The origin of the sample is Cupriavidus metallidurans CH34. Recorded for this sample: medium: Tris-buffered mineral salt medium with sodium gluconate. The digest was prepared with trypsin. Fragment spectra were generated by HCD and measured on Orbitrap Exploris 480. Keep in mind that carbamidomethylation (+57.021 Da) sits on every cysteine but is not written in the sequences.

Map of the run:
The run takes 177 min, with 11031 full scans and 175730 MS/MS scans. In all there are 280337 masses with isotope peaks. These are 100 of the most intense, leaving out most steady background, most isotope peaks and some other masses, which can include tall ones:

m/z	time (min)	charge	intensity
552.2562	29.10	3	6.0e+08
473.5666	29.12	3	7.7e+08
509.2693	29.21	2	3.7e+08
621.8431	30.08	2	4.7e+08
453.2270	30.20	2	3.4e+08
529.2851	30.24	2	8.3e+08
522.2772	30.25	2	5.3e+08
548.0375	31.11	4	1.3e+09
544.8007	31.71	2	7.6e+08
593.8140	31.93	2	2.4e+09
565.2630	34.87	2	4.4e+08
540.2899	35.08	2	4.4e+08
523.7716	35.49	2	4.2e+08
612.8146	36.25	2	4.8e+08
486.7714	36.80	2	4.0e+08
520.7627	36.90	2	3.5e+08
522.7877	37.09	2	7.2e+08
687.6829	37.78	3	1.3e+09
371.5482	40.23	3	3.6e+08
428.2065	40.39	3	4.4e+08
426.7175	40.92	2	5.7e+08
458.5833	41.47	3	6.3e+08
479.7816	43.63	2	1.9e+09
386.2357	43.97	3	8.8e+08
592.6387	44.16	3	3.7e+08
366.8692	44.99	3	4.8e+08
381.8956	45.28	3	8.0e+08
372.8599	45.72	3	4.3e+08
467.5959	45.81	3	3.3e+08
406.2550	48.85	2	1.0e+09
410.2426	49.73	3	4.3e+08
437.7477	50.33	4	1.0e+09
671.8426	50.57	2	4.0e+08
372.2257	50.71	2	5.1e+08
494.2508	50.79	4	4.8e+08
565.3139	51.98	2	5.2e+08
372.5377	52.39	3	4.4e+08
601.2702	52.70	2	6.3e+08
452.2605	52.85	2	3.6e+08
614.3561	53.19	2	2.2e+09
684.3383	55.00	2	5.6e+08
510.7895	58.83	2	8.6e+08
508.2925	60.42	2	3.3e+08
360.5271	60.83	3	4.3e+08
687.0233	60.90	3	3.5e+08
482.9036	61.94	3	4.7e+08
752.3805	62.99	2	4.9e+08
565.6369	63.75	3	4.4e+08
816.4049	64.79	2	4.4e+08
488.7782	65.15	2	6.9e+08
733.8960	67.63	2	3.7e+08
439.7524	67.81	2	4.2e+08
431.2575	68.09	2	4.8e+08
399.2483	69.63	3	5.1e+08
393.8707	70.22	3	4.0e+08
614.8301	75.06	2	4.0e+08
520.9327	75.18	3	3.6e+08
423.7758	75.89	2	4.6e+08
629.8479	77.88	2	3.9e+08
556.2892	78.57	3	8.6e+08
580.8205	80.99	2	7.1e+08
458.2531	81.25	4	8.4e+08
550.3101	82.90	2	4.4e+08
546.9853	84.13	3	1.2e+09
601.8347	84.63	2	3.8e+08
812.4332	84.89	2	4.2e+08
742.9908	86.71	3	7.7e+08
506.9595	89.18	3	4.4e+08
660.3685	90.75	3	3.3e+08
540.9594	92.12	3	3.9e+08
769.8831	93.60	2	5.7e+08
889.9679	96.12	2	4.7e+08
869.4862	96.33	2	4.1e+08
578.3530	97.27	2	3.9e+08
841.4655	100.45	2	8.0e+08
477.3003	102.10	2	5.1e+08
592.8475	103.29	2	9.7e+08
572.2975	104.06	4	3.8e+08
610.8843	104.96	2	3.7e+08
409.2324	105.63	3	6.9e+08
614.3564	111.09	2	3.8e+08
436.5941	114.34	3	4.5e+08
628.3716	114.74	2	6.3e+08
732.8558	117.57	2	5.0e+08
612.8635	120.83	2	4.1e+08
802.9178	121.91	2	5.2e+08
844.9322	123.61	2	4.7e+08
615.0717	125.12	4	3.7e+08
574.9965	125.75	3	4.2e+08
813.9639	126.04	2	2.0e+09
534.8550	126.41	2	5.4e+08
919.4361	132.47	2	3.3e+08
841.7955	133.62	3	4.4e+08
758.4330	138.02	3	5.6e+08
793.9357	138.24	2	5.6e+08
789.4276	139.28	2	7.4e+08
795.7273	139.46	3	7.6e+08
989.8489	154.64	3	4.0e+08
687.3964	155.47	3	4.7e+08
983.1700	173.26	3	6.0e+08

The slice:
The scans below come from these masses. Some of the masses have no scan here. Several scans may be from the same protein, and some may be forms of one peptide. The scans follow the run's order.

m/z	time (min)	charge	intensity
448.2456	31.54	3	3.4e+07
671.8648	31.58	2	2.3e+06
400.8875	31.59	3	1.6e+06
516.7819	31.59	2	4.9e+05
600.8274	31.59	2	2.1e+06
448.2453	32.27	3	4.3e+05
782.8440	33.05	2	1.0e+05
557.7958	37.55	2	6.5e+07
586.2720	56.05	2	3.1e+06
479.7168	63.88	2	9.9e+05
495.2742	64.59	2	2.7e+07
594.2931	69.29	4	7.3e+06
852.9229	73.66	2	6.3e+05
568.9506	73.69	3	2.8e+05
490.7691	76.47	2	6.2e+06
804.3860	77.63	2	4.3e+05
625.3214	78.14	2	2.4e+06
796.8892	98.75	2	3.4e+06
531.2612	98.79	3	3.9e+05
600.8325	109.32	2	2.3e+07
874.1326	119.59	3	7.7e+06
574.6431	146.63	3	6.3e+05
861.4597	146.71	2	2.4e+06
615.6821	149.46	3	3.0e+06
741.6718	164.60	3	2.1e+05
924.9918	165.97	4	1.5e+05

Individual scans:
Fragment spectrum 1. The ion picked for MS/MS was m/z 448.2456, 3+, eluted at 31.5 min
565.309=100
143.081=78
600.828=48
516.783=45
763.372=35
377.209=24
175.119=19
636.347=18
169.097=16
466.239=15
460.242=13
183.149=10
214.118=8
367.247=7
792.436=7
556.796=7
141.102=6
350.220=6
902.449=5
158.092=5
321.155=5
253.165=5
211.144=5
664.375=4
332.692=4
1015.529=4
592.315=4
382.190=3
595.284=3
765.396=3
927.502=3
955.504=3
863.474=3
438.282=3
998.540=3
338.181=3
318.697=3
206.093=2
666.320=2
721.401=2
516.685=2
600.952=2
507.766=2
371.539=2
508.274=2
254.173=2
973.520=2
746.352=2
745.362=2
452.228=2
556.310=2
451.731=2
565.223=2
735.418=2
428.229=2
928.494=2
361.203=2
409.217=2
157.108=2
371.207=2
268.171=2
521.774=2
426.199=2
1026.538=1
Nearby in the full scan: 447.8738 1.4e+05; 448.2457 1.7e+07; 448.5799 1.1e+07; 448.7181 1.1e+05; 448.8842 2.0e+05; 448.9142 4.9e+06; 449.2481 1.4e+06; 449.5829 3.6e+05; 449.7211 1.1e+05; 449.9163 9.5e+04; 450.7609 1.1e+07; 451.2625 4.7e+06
Assignment: AAAPLRPAEGAYR (confidence 99%)
From: Cytidylate kinase (cmk, Q1LQG9)
Ions assigned: 141.10 = internal AP-CO, 143.08 = b2+, 157.11 = y1-H2O+, 158.09 = y1-NH3+, 169.10 = internal AP, 175.12 = y1+, 183.15 = internal PL-CO, 211.14 = internal PL, 214.12 = b3+, 321.16 = y2-NH3+, 338.18 = y2+, 367.25 = internal PLR, 377.21 = y10+++, 382.19 = y7++, 409.22 = y3+, 426.20 = internal PAEGA, 438.28 = internal APLR, 451.73 = y8-NH3++, 460.24 = y8++, 466.24 = y4+, 508.27 = y9-NH3++, 516.78 = y9++, 556.80 = y10-NH3++, 565.31 = y10++, 592.32 = y11-NH3++, 595.28 = y5+, 600.83 = y11++, 636.35 = y12++, 664.38 = internal PLRPAE, 666.32 = y6+, 745.36 = y7-H2O+, 746.35 = y7-NH3+, 763.37 = y7+, 902.45 = y8-NH3+, 1015.53 = y9-NH3+

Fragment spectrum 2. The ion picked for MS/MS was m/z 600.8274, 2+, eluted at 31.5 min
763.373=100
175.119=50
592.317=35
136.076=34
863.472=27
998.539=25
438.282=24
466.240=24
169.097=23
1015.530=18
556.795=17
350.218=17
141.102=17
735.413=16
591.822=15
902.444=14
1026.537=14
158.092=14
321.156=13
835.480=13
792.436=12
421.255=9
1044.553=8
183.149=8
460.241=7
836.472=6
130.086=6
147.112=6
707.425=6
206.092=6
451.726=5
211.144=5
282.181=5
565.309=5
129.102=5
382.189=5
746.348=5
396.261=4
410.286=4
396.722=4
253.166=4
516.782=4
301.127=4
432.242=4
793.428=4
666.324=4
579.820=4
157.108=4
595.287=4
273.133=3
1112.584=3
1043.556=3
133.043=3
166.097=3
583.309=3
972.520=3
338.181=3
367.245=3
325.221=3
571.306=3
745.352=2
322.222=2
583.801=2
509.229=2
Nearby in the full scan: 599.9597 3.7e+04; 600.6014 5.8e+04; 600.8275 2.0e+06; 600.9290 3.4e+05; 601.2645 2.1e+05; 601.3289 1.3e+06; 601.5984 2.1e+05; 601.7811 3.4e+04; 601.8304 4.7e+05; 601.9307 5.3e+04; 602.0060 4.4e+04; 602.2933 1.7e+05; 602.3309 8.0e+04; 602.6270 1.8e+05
Against scan 1, this peptide measures about 142.07 Da lighter. The peaks in common include scan 1's y4+, y5+, y6+, y7+, y7++, y8++, y9++ and y10++.
Assignment: APLRPAEGAYR (confidence 99%)
From: Cytidylate kinase (cmk, Q1LQG9)
Ions assigned: 136.08 = imm. Y, 141.10 = a2+, 157.11 = y1-H2O+, 158.09 = y1-NH3+, 169.10 = b2+, 175.12 = y1+, 183.15 = internal PL-CO, 211.14 = internal PL, 282.18 = b3+, 321.16 = y2-NH3+, 338.18 = y2+, 367.25 = internal PLR, 382.19 = y7++, 396.72 = b8++, 410.29 = a4+, 421.26 = b4-NH3+, 432.24 = b9++, 438.28 = b4+, 451.73 = y8-NH3++, 460.24 = y8++, 466.24 = y4+, 516.78 = y9++, 556.80 = y10-NH3++, 565.31 = y10++, 591.82 = precursor-H2O++, 592.32 = precursor-NH3++, 595.29 = y5+, 666.32 = y6+, 735.41 = b7+, 746.35 = y7-NH3+, 763.37 = y7+, 792.44 = b8+, 835.48 = a9+, 863.47 = b9+, 902.44 = y8-NH3+, 998.54 = a10+, 1015.53 = y9-NH3+, 1026.54 = b10+, 1112.58 = y10-NH3+

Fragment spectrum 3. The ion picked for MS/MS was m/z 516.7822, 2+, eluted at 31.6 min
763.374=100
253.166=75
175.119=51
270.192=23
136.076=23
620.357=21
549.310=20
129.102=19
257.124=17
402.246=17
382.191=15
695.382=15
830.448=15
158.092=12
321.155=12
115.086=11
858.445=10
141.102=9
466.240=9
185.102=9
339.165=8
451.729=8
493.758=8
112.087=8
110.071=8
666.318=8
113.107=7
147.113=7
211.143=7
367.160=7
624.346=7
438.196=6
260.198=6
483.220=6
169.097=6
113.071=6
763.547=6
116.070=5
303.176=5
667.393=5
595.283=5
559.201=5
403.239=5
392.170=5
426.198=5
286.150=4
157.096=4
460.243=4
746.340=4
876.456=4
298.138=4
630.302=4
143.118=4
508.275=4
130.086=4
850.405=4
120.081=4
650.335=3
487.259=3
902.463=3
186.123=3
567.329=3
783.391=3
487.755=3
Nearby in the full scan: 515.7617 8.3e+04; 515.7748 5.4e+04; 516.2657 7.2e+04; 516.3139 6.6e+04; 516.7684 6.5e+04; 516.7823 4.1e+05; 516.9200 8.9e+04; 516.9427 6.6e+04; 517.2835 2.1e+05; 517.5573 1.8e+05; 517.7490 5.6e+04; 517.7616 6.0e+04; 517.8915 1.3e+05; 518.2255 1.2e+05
Relative to scan 2, this peptide measures about 168.09 Da lighter. The two peak together, so the shorter may have broken off the longer in the ion source. Shared peaks include scan 2's y1+, y4+, y5+, y6+, y7+, y7++ and y8++. Shifted by that mass: scan 2's b4+ to 270.19 (b2+ here), b7+ to 567.33 (b5+ here), b8+ to 624.35 (b6+ here), b9+ to 695.38 (b7+ here), b10+ to 858.45 (b8+ here).
Assignment: LRPAEGAYR (confidence 99%)
From: Cytidylate kinase (cmk, Q1LQG9)
Ions assigned: 112.09 = imm. R-NH3, 136.08 = imm. Y, 141.10 = internal PA-CO, 158.09 = y1-NH3+, 169.10 = internal PA, 175.12 = y1+, 253.17 = b2-NH3+, 270.19 = b2+, 298.14 = internal PAE, 321.16 = y2-NH3+, 382.19 = y7++, 426.20 = internal PAEGA, 451.73 = y8-NH3++, 460.24 = y8++, 466.24 = y4+, 508.28 = precursor-NH3++, 549.31 = b5-H2O+, 567.33 = b5+, 595.28 = y5+, 624.35 = b6+, 666.32 = y6+, 667.39 = a7+, 695.38 = b7+, 746.34 = y7-NH3+, 763.37 = y7+, 830.45 = a8+, 858.45 = b8+

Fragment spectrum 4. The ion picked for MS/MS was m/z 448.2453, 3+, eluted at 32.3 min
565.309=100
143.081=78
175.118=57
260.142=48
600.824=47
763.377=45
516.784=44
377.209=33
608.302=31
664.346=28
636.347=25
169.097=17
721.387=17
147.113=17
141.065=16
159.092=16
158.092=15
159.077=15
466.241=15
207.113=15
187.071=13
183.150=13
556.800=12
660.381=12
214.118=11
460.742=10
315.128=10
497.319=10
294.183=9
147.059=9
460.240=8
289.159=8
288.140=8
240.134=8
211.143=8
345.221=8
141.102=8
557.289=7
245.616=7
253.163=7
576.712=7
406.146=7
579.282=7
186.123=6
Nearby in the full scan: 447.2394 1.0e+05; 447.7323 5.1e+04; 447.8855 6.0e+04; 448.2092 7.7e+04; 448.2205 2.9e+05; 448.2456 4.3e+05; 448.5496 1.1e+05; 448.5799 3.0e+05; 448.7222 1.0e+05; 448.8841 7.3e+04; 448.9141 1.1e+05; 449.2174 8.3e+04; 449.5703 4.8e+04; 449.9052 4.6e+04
The same precursor as scan 1. Shared peaks include scan 1's y4+, y7+, y8++, y9++, y10++, y10+++, y11++ and y12++.
Assignment: AAAPLRPAEGAYR (confidence 99%)
From: Cytidylate kinase (cmk, Q1LQG9)
Ions assigned: 141.10 = internal AP-CO, 143.08 = b2+, 158.09 = y1-NH3+, 159.08 = internal EG-CO, 169.10 = internal AP, 175.12 = y1+, 183.15 = internal PL-CO, 186.12 = a3+, 187.07 = internal EG, 211.14 = internal PL, 214.12 = b3+, 240.13 = internal AAP, 377.21 = y10+++, 460.24 = y8++, 466.24 = y4+, 516.78 = y9++, 556.80 = y10-NH3++, 565.31 = y10++, 600.82 = y11++, 636.35 = y12++, 660.38 = b7-NH3+, 763.38 = y7+

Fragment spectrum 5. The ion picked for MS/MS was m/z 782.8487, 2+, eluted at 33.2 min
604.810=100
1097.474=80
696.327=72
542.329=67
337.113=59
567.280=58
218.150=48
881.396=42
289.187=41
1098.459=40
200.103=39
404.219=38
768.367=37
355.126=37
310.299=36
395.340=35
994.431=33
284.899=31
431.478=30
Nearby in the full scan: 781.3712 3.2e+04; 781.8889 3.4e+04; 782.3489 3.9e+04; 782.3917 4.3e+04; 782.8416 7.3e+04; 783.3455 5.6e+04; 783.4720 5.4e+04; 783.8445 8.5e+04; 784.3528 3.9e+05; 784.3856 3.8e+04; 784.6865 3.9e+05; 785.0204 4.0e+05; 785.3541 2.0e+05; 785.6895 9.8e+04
Assignment: unassigned

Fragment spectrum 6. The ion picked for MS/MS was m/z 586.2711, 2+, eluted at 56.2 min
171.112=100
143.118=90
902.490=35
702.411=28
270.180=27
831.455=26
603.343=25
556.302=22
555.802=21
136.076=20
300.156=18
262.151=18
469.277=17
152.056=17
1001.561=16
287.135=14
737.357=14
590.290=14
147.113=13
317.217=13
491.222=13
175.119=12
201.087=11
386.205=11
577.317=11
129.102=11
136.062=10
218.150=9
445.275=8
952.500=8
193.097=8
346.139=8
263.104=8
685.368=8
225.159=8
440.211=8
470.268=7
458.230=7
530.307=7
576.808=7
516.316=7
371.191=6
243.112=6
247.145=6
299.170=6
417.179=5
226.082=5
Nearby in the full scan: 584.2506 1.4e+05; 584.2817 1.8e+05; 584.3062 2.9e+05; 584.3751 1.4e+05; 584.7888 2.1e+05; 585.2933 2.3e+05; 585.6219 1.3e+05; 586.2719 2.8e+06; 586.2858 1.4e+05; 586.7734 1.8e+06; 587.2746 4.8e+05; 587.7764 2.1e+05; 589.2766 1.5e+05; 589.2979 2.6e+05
Assignment: FDTAFVGGDSR (confidence 90%)
From: 2-C-methyl-D-erythritol 4-phosphate cytidylyltransferase (ispD, Q1LLZ3)
Ions assigned: 175.12 = y1+, 262.15 = y2+, 263.10 = b2+, 287.14 = y6-NH3++, 346.14 = b3-H2O+, 417.18 = b4-H2O+, 491.22 = y5+, 590.29 = y6+, 737.36 = y7+

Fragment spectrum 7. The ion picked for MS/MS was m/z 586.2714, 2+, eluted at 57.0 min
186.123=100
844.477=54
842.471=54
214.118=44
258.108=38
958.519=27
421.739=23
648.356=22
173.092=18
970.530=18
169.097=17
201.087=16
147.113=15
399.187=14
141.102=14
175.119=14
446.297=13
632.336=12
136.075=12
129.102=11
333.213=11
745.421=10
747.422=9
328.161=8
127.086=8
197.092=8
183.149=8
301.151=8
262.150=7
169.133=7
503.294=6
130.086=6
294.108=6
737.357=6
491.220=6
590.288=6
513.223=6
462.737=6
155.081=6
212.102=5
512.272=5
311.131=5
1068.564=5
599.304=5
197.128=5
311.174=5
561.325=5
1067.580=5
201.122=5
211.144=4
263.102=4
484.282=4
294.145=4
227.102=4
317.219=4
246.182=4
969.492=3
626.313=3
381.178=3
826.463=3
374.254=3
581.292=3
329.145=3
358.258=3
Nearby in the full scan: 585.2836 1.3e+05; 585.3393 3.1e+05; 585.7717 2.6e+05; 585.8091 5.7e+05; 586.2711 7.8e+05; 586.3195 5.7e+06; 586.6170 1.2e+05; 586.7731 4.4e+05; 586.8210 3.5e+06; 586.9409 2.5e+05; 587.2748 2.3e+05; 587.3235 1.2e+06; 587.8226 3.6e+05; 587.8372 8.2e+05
The same precursor as scan 6. The peaks in common include that scan's b2+, y1+, y2+, y5+, y6+ and y7+.
Assignment: FDTAFVGGDSR (confidence 90%)
From: 2-C-methyl-D-erythritol 4-phosphate cytidylyltransferase (ispD, Q1LLZ3)
Ions assigned: 175.12 = y1+, 262.15 = y2+, 263.10 = b2+, 491.22 = y5+, 590.29 = y6+, 737.36 = y7+
Probably co-isolated: NVNPVSDISVK (2+), giving 147.11 = y1+, 214.12 = b2+, 246.18 = y2+, 328.16 = b3+, 333.21 = y3+, 446.30 = y4+, 561.33 = y5+, 648.36 = y6+, 747.42 = y7+, 844.48 = y8+, 958.52 = y9+

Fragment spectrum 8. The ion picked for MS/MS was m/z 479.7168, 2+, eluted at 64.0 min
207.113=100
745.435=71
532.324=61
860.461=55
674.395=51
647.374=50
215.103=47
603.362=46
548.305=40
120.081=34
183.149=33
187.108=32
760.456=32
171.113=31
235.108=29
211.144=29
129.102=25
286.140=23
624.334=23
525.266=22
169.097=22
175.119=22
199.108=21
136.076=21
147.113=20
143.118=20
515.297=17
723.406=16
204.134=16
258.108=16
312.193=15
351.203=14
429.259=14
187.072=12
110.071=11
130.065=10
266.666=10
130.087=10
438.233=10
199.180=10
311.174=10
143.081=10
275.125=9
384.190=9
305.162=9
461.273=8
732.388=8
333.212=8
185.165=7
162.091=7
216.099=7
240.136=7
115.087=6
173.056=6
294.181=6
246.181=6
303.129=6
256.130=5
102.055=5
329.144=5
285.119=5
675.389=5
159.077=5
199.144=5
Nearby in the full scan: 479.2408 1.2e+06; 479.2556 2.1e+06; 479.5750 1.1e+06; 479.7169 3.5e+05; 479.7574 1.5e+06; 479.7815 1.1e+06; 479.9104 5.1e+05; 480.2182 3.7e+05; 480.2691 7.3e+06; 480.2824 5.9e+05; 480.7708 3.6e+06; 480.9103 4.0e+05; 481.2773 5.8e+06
Assignment: no reliable match
Some peaks fit a peptide that may have been co-isolated: VDAAAPLFR (2+), giving 175.12 = y1+, 215.10 = b2+, 286.14 = b3+, 525.27 = b6+, 532.32 = y4+, 603.36 = y5+, 674.40 = y6+, 745.44 = y7+, 860.46 = y8+

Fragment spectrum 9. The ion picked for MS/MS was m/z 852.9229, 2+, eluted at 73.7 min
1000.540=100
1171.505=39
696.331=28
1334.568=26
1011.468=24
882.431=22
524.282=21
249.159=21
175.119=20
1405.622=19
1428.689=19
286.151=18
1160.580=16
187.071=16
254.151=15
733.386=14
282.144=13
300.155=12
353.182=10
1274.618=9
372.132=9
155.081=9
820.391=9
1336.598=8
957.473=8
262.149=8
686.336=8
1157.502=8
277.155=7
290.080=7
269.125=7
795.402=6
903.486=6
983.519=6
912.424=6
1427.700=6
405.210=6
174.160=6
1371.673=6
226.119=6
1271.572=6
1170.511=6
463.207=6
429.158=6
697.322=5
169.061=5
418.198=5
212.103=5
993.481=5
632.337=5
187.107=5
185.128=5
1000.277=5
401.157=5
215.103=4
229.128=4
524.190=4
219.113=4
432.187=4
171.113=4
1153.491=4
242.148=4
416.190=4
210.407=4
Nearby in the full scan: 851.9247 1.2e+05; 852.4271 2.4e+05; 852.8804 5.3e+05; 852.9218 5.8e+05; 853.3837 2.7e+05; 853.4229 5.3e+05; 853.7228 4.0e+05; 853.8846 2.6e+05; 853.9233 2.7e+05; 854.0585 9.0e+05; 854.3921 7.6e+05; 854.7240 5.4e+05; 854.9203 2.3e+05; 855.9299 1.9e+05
Assignment: IYGPNCPGLTNITER (confidence 99%)
From: Pimeloyl-CoA synthetase (pauA, Q1LK51)
Ions assigned: 175.12 = y1+, 249.16 = a2+, 269.13 = internal GPN, 277.16 = b2+, 286.15 = y2-H2O+, 372.13 = internal PNC, 405.21 = y3+, 429.16 = internal GPNC, 432.19 = internal YGPN, 632.34 = y5+, 686.34 = y12++, 733.39 = y6+, 903.49 = y8+, 983.52 = y9-NH3+, 1000.54 = y9+, 1160.58 = y10+, 1274.62 = y11+, 1371.67 = y12+, 1428.69 = y13+
Probably co-isolated: EGIAYCESVGDYVSR (2+), giving 187.07 = b2+, 262.15 = y2+, 300.16 = b3+, 524.28 = y4+, 696.33 = y6+, 795.40 = y7+, 882.43 = y8+, 1171.51 = y10+, 1334.57 = y11+

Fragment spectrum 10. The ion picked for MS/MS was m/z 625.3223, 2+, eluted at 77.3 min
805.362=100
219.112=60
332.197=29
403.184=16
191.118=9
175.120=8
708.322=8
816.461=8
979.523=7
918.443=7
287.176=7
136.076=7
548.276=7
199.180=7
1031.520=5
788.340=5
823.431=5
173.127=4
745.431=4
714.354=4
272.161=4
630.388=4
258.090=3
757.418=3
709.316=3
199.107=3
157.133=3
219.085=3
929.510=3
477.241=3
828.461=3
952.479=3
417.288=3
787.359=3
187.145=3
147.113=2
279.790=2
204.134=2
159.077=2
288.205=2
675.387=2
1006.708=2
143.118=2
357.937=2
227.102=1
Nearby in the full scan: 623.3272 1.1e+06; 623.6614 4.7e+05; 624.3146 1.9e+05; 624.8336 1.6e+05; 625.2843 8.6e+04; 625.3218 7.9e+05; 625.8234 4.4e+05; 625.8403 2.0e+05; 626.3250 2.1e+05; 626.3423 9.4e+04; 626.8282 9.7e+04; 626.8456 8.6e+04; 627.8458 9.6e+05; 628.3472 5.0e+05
Assignment: FALIPCAGTGSR (confidence 99%)
From: 2-C-methyl-D-erythritol 4-phosphate cytidylyltransferase (ispD, Q1LLZ3)
Ions assigned: 159.08 = internal GT, 175.12 = y1+, 191.12 = a2+, 219.11 = b2+, 258.09 = internal PC, 332.20 = b3+, 403.18 = y8++, 477.24 = y5+, 548.28 = y6+, 787.36 = y8-H2O+, 788.34 = y8-NH3+, 805.36 = y8+, 918.44 = y9+, 1031.52 = y10+

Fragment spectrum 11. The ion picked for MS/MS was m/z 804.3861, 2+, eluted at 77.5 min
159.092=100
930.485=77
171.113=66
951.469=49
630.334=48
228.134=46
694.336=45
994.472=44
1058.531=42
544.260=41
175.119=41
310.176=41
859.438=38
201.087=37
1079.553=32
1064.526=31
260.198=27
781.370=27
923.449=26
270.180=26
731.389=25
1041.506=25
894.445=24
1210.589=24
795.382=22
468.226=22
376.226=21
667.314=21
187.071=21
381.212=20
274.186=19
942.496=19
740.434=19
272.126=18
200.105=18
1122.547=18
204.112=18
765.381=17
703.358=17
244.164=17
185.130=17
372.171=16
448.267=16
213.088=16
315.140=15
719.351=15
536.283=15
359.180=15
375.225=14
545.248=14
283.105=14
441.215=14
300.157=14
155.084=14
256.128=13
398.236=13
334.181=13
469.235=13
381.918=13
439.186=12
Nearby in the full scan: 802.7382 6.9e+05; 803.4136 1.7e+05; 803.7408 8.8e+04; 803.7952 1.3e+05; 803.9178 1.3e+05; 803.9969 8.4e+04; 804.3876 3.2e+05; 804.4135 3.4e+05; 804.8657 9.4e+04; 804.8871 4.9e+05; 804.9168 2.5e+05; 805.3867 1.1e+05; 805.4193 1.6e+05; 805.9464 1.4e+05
Assignment: EGLWQAQTPQM(+15.99)FR (confidence 99%)
From: 2-C-methyl-D-erythritol 4-phosphate cytidylyltransferase (ispD, Q1LLZ3)
Ions assigned: 159.09 = imm. W, 175.12 = y1+, 187.07 = b2+, 300.16 = b3+, 468.23 = b4-H2O+, 630.33 = y5-CH4SO+, 667.31 = b6-H2O+, 694.34 = y5+, 731.39 = y6-CH4SO+, 795.38 = y6+, 859.44 = y7-CH4SO+, 923.45 = y7+, 930.49 = y8-CH4SO+, 994.47 = y8+, 1122.55 = y9+

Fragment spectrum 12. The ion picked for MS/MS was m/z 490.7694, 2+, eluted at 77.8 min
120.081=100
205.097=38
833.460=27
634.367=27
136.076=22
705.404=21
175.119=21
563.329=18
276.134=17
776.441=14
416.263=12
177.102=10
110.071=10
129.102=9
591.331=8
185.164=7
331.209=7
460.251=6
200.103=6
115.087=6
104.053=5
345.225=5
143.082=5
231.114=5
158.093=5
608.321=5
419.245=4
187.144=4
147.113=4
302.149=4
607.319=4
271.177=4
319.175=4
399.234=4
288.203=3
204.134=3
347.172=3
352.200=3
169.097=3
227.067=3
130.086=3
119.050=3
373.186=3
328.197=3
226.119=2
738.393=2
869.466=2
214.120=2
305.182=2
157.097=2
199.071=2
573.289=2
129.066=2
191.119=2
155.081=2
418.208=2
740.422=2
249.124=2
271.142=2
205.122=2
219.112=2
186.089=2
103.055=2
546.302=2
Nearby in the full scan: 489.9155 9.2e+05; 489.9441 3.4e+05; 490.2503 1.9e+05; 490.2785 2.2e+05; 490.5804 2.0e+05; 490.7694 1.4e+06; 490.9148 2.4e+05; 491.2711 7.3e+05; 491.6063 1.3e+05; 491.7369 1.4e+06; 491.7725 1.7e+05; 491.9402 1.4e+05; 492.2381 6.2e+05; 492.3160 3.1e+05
Assignment: FGAAAFAGLR (confidence 99%)
From: 2-C-methyl-D-erythritol 4-phosphate cytidylyltransferase (ispD, Q1LLZ3)
Ions assigned: 115.09 = internal AA-CO, 120.08 = imm. F, 129.07 = internal GA, 143.08 = internal AA, 158.09 = y1-NH3+, 175.12 = y1+, 177.10 = a2+, 191.12 = internal AF-CO, 200.10 = internal GAA, 205.10 = b2+, 214.12 = internal AAA, 219.11 = internal AF, 271.14 = internal GAAA, 271.18 = y2-NH3+, 276.13 = b3+, 288.20 = y2+, 319.18 = a4+, 328.20 = y3-NH3+, 345.23 = y3+, 347.17 = b4+, 399.23 = y4-NH3+, 416.26 = y4+, 418.21 = b5+, 546.30 = y5-NH3+, 563.33 = y5+, 634.37 = y6+, 705.40 = y7+, 776.44 = y8+, 833.46 = y9+

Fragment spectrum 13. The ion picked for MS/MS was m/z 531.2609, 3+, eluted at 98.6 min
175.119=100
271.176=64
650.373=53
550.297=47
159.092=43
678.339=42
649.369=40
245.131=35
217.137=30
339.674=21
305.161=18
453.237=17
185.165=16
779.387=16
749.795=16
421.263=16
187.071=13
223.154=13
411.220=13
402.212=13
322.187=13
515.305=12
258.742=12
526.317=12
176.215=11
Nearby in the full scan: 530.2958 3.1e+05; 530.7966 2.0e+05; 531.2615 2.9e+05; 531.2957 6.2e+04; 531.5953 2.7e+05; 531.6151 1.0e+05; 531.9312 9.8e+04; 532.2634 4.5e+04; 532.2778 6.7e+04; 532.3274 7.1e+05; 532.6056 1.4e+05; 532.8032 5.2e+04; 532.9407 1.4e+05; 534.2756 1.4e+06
Relative to scan 11, the neutral mass is about 16.00 Da lighter. Recurring here: scan 11's b2+ and y1+. Moved by the same mass: scan 11's y5+ to 678.34, y6+ to 779.39.
Assignment: EGLWQAQTPQMFR (confidence 99%)
From: 2-C-methyl-D-erythritol 4-phosphate cytidylyltransferase (ispD, Q1LLZ3)
Ions assigned: 159.09 = imm. W, 175.12 = y1+, 187.07 = b2+, 305.16 = y2-NH3+, 322.19 = y2+, 339.67 = y5++, 678.34 = y5+, 779.39 = y6+

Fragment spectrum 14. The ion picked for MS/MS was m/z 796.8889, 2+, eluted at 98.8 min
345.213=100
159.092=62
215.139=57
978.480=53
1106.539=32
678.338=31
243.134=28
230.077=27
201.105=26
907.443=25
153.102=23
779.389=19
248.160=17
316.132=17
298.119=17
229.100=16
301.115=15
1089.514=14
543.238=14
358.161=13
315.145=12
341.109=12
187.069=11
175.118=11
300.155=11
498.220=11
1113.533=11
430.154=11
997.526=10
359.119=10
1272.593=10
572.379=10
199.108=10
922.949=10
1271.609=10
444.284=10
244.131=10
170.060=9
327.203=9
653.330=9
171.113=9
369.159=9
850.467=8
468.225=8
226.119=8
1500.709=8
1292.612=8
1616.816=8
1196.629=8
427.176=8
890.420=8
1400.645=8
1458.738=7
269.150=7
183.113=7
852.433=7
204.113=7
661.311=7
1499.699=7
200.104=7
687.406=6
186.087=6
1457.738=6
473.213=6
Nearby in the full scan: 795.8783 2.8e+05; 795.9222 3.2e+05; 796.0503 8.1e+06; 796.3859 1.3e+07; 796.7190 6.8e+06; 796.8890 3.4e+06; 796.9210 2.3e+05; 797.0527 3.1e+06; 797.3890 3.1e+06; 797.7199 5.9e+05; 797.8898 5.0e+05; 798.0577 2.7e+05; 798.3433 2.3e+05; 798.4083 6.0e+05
Assignment: EGLWQAQTPQMFR as its M+1 isotope (confidence 99%)
From: 2-C-methyl-D-erythritol 4-phosphate cytidylyltransferase (ispD, Q1LLZ3)
Ions assigned: 159.09 = imm. W, 175.12 = y1+, 187.07 = b2+, 300.16 = b3+, 468.23 = b4-H2O+, 661.31 = y5-NH3+, 678.34 = y5+, 779.39 = y6+, 890.42 = y7-NH3+, 907.44 = y7+, 978.48 = y8+, 1089.51 = y9-NH3+, 1106.54 = y9+, 1292.61 = y10+

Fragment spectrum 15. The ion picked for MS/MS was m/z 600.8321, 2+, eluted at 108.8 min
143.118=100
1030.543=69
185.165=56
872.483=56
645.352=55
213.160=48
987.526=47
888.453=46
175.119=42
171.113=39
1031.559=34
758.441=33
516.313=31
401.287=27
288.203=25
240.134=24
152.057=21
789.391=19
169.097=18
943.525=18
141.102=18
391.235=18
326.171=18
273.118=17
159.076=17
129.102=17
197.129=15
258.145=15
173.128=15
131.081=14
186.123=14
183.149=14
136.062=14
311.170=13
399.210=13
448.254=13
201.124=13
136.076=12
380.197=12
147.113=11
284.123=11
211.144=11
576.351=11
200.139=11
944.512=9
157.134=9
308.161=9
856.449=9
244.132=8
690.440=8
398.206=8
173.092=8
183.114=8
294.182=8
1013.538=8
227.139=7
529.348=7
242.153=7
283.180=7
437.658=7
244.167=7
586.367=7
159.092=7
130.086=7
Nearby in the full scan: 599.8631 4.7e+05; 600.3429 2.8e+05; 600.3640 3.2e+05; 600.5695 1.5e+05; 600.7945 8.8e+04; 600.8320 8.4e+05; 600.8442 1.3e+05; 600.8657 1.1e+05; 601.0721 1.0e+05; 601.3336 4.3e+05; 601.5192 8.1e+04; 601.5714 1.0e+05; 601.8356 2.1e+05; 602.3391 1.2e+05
Assignment: GISANIEDLLR (confidence 99%)
From: Cytidylate kinase (cmk, Q1LQG9)
Ions assigned: 131.08 = internal SA-CO, 143.12 = a2+, 159.08 = internal SA, 171.11 = b2+, 173.13 = internal IS-CO, 175.12 = y1+, 183.11 = internal IS-H2O, 201.12 = internal IS, 240.13 = b3-H2O+, 258.15 = b3+, 273.12 = internal SAN, 288.20 = y2+, 311.17 = b4-H2O+, 401.29 = y3+, 516.31 = y4+, 645.35 = y5+, 758.44 = y6+, 872.48 = y7+, 943.53 = y8+, 1030.54 = y9+

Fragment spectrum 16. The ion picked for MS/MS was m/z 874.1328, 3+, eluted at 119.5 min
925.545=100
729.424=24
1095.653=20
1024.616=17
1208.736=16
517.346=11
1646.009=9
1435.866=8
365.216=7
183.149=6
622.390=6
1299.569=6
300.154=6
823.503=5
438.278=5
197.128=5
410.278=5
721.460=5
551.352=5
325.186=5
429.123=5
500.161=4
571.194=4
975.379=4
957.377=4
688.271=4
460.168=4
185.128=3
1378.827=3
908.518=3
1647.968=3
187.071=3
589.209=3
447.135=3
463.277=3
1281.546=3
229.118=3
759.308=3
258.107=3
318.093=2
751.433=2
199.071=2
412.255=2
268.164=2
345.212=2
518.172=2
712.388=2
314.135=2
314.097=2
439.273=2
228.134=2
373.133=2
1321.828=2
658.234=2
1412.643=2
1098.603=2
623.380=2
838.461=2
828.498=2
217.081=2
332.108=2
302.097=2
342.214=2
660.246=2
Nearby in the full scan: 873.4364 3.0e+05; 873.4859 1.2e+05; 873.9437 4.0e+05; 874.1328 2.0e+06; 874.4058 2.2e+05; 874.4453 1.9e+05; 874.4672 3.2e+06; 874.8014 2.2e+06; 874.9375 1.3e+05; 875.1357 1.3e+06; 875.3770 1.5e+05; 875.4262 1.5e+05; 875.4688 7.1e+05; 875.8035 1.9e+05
Assignment: AVESDDAASEPIGGILAVPVPDTLKR (confidence 99%)
From: 2-C-methyl-D-erythritol 4-phosphate cytidylyltransferase (ispD, Q1LLZ3)
Ions assigned: 185.13 = internal LA, 187.07 = internal DA, 197.13 = internal VP, 199.07 = internal ES-H2O, 217.08 = internal ES, 228.13 = internal IGG, 229.12 = internal VE, 258.11 = internal DAA, 268.16 = internal PIG, 300.15 = b3+, 302.10 = internal DDA, 314.10 = internal ESD-H2O, 314.14 = internal SEP, 318.09 = internal SDD, 325.19 = internal PIGG, 332.11 = internal ESD, 365.22 = y6++, 373.13 = internal DDAA, 447.14 = internal ESDD, 463.28 = y8++, 517.35 = y4+, 551.35 = internal PIGGIL, 688.27 = b7+, 712.39 = y6-NH3+, 729.42 = y6+, 759.31 = b8+, 823.50 = y16++, 828.50 = y7+, 908.52 = y8-NH3+, 925.55 = y8+, 957.38 = b10-H2O+, 975.38 = b10+, 1024.62 = y9+, 1095.65 = y10+, 1208.74 = y11+, 1281.55 = b14-H2O+, 1299.57 = b14+, 1321.83 = y12+, 1378.83 = y13+, 1412.64 = b15+, 1435.87 = y14+, 1646.01 = y16+

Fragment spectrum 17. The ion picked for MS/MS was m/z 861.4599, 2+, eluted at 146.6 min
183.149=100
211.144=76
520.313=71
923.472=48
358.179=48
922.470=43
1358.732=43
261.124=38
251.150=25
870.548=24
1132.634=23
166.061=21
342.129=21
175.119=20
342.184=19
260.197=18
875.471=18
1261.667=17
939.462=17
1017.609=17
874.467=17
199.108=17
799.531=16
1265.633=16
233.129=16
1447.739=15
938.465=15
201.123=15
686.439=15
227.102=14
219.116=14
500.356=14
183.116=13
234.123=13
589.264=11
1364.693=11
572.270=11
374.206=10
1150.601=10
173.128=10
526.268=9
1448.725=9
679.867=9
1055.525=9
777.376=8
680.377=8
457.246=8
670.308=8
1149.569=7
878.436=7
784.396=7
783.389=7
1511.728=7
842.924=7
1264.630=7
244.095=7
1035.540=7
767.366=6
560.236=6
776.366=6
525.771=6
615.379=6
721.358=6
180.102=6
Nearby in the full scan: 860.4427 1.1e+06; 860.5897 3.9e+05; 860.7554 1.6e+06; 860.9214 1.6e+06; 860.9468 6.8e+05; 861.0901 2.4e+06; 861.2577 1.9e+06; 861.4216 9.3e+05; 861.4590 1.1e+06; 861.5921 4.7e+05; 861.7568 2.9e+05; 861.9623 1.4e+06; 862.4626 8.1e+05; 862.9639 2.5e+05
Assignment: VTYPEDFALADVLLR (confidence 99%)
From: 2-C-methyl-D-erythritol 4-phosphate cytidylyltransferase (ispD, Q1LLZ3)
Ions assigned: 173.13 = a2+, 175.12 = y1+, 201.12 = b2+, 500.36 = y4+, 572.27 = b5-H2O+, 615.38 = y5+, 679.87 = y12++, 870.55 = y8+, 1017.61 = y9+, 1132.63 = y10+, 1261.67 = y11+, 1358.73 = y12+

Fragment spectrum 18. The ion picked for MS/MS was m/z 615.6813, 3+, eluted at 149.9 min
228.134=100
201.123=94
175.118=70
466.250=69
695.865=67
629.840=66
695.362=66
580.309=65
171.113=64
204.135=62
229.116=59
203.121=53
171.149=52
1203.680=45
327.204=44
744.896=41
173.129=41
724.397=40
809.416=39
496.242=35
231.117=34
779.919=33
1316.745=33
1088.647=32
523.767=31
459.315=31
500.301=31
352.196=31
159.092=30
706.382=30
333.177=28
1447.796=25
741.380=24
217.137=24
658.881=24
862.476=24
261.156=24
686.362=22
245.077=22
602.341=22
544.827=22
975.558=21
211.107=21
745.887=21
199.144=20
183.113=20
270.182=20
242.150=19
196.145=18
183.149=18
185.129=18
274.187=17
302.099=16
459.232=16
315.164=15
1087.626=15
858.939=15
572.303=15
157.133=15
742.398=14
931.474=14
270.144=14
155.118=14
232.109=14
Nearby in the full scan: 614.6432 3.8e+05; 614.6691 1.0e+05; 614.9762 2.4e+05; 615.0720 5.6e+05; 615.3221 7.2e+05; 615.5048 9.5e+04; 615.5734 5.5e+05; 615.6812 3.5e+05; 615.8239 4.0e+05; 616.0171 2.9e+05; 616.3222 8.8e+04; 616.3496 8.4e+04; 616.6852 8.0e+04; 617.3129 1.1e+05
Assignment: no reliable match

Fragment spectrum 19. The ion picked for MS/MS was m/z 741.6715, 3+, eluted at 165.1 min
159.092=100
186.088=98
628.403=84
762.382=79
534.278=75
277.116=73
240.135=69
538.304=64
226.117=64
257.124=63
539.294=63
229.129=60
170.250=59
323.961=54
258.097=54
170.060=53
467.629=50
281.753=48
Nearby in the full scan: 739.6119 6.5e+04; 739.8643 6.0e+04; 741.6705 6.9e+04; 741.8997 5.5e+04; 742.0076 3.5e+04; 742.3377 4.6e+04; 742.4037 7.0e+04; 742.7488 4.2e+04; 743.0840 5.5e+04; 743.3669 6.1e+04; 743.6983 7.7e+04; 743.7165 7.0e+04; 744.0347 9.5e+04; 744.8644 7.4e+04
Assignment: no reliable match

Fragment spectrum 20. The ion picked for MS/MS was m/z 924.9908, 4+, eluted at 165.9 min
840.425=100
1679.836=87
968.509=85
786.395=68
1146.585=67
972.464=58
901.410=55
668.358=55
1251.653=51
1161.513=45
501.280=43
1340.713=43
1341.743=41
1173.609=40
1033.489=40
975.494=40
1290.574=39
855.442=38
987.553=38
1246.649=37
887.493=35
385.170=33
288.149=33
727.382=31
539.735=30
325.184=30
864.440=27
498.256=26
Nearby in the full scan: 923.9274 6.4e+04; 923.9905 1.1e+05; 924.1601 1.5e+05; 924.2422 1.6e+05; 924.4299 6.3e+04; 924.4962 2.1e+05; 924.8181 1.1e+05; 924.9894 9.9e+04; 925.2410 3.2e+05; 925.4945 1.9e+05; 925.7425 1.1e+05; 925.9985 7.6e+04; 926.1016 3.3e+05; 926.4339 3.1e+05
Assignment: KAWPDVASLPSVPDTALVAVPAEHVLAVLEQCGEK (confidence 60%)
From: Pimeloyl-CoA synthetase (pauA, Q1LK51), if the peptide is right
Ions assigned: 385.17 = internal PDTA, 498.26 = internal PDTAL, 840.43 = y15++, 855.44 = b8+, 968.51 = b9+, 1033.49 = y9+, 1146.59 = y10+, 1251.65 = b12+, 1679.84 = y15+

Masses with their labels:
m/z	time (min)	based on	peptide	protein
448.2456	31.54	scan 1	AAAPLRPAEGAYR	cmk
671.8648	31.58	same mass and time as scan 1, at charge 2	AAAPLRPAEGAYR	cmk
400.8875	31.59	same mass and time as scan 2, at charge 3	APLRPAEGAYR	cmk
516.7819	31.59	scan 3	LRPAEGAYR	cmk
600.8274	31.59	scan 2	APLRPAEGAYR	cmk
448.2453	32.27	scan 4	AAAPLRPAEGAYR	cmk
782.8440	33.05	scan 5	unassigned	-
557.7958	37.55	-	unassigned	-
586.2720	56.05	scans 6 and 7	FDTAFVGGDSR	ispD
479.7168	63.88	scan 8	unassigned	-
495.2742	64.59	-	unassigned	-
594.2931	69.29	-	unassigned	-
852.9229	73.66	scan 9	IYGPNCPGLTNITER	pauA
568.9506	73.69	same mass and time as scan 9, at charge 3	IYGPNCPGLTNITER	pauA
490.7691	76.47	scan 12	FGAAAFAGLR	ispD
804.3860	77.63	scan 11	EGLWQAQTPQM(+15.99)FR	ispD
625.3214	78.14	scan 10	FALIPCAGTGSR	ispD
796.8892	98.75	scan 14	EGLWQAQTPQMFR as its M+1 isotope	ispD
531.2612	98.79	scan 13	EGLWQAQTPQMFR	ispD
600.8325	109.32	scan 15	GISANIEDLLR	cmk
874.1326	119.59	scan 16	AVESDDAASEPIGGILAVPVPDTLKR	ispD
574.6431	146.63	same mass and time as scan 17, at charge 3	VTYPEDFALADVLLR	ispD
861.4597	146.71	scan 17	VTYPEDFALADVLLR	ispD
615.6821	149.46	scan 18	unassigned	-
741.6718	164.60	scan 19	unassigned	-
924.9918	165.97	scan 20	KAWPDVASLPSVPDTALVAVPAEHVLAVLEQCGEK (uncertain)	pauA, if the peptide is right

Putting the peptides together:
- Scans 1, 2, 3, 4 and 15: 4 peptides of Cytidylate kinase (cmk, Q1LQG9). These scans cover residues 161-171 and 184-196 of its 219 residues.
- Scans 6, 7, 10, 11, 12, 13, 14, 16 and 17: 6 peptides of 2-C-methyl-D-erythritol 4-phosphate cytidylyltransferase (ispD, Q1LLZ3). These scans cover residues 34-45, 94-114, 157-182, 196-208 and 252-266 of its 274 residues.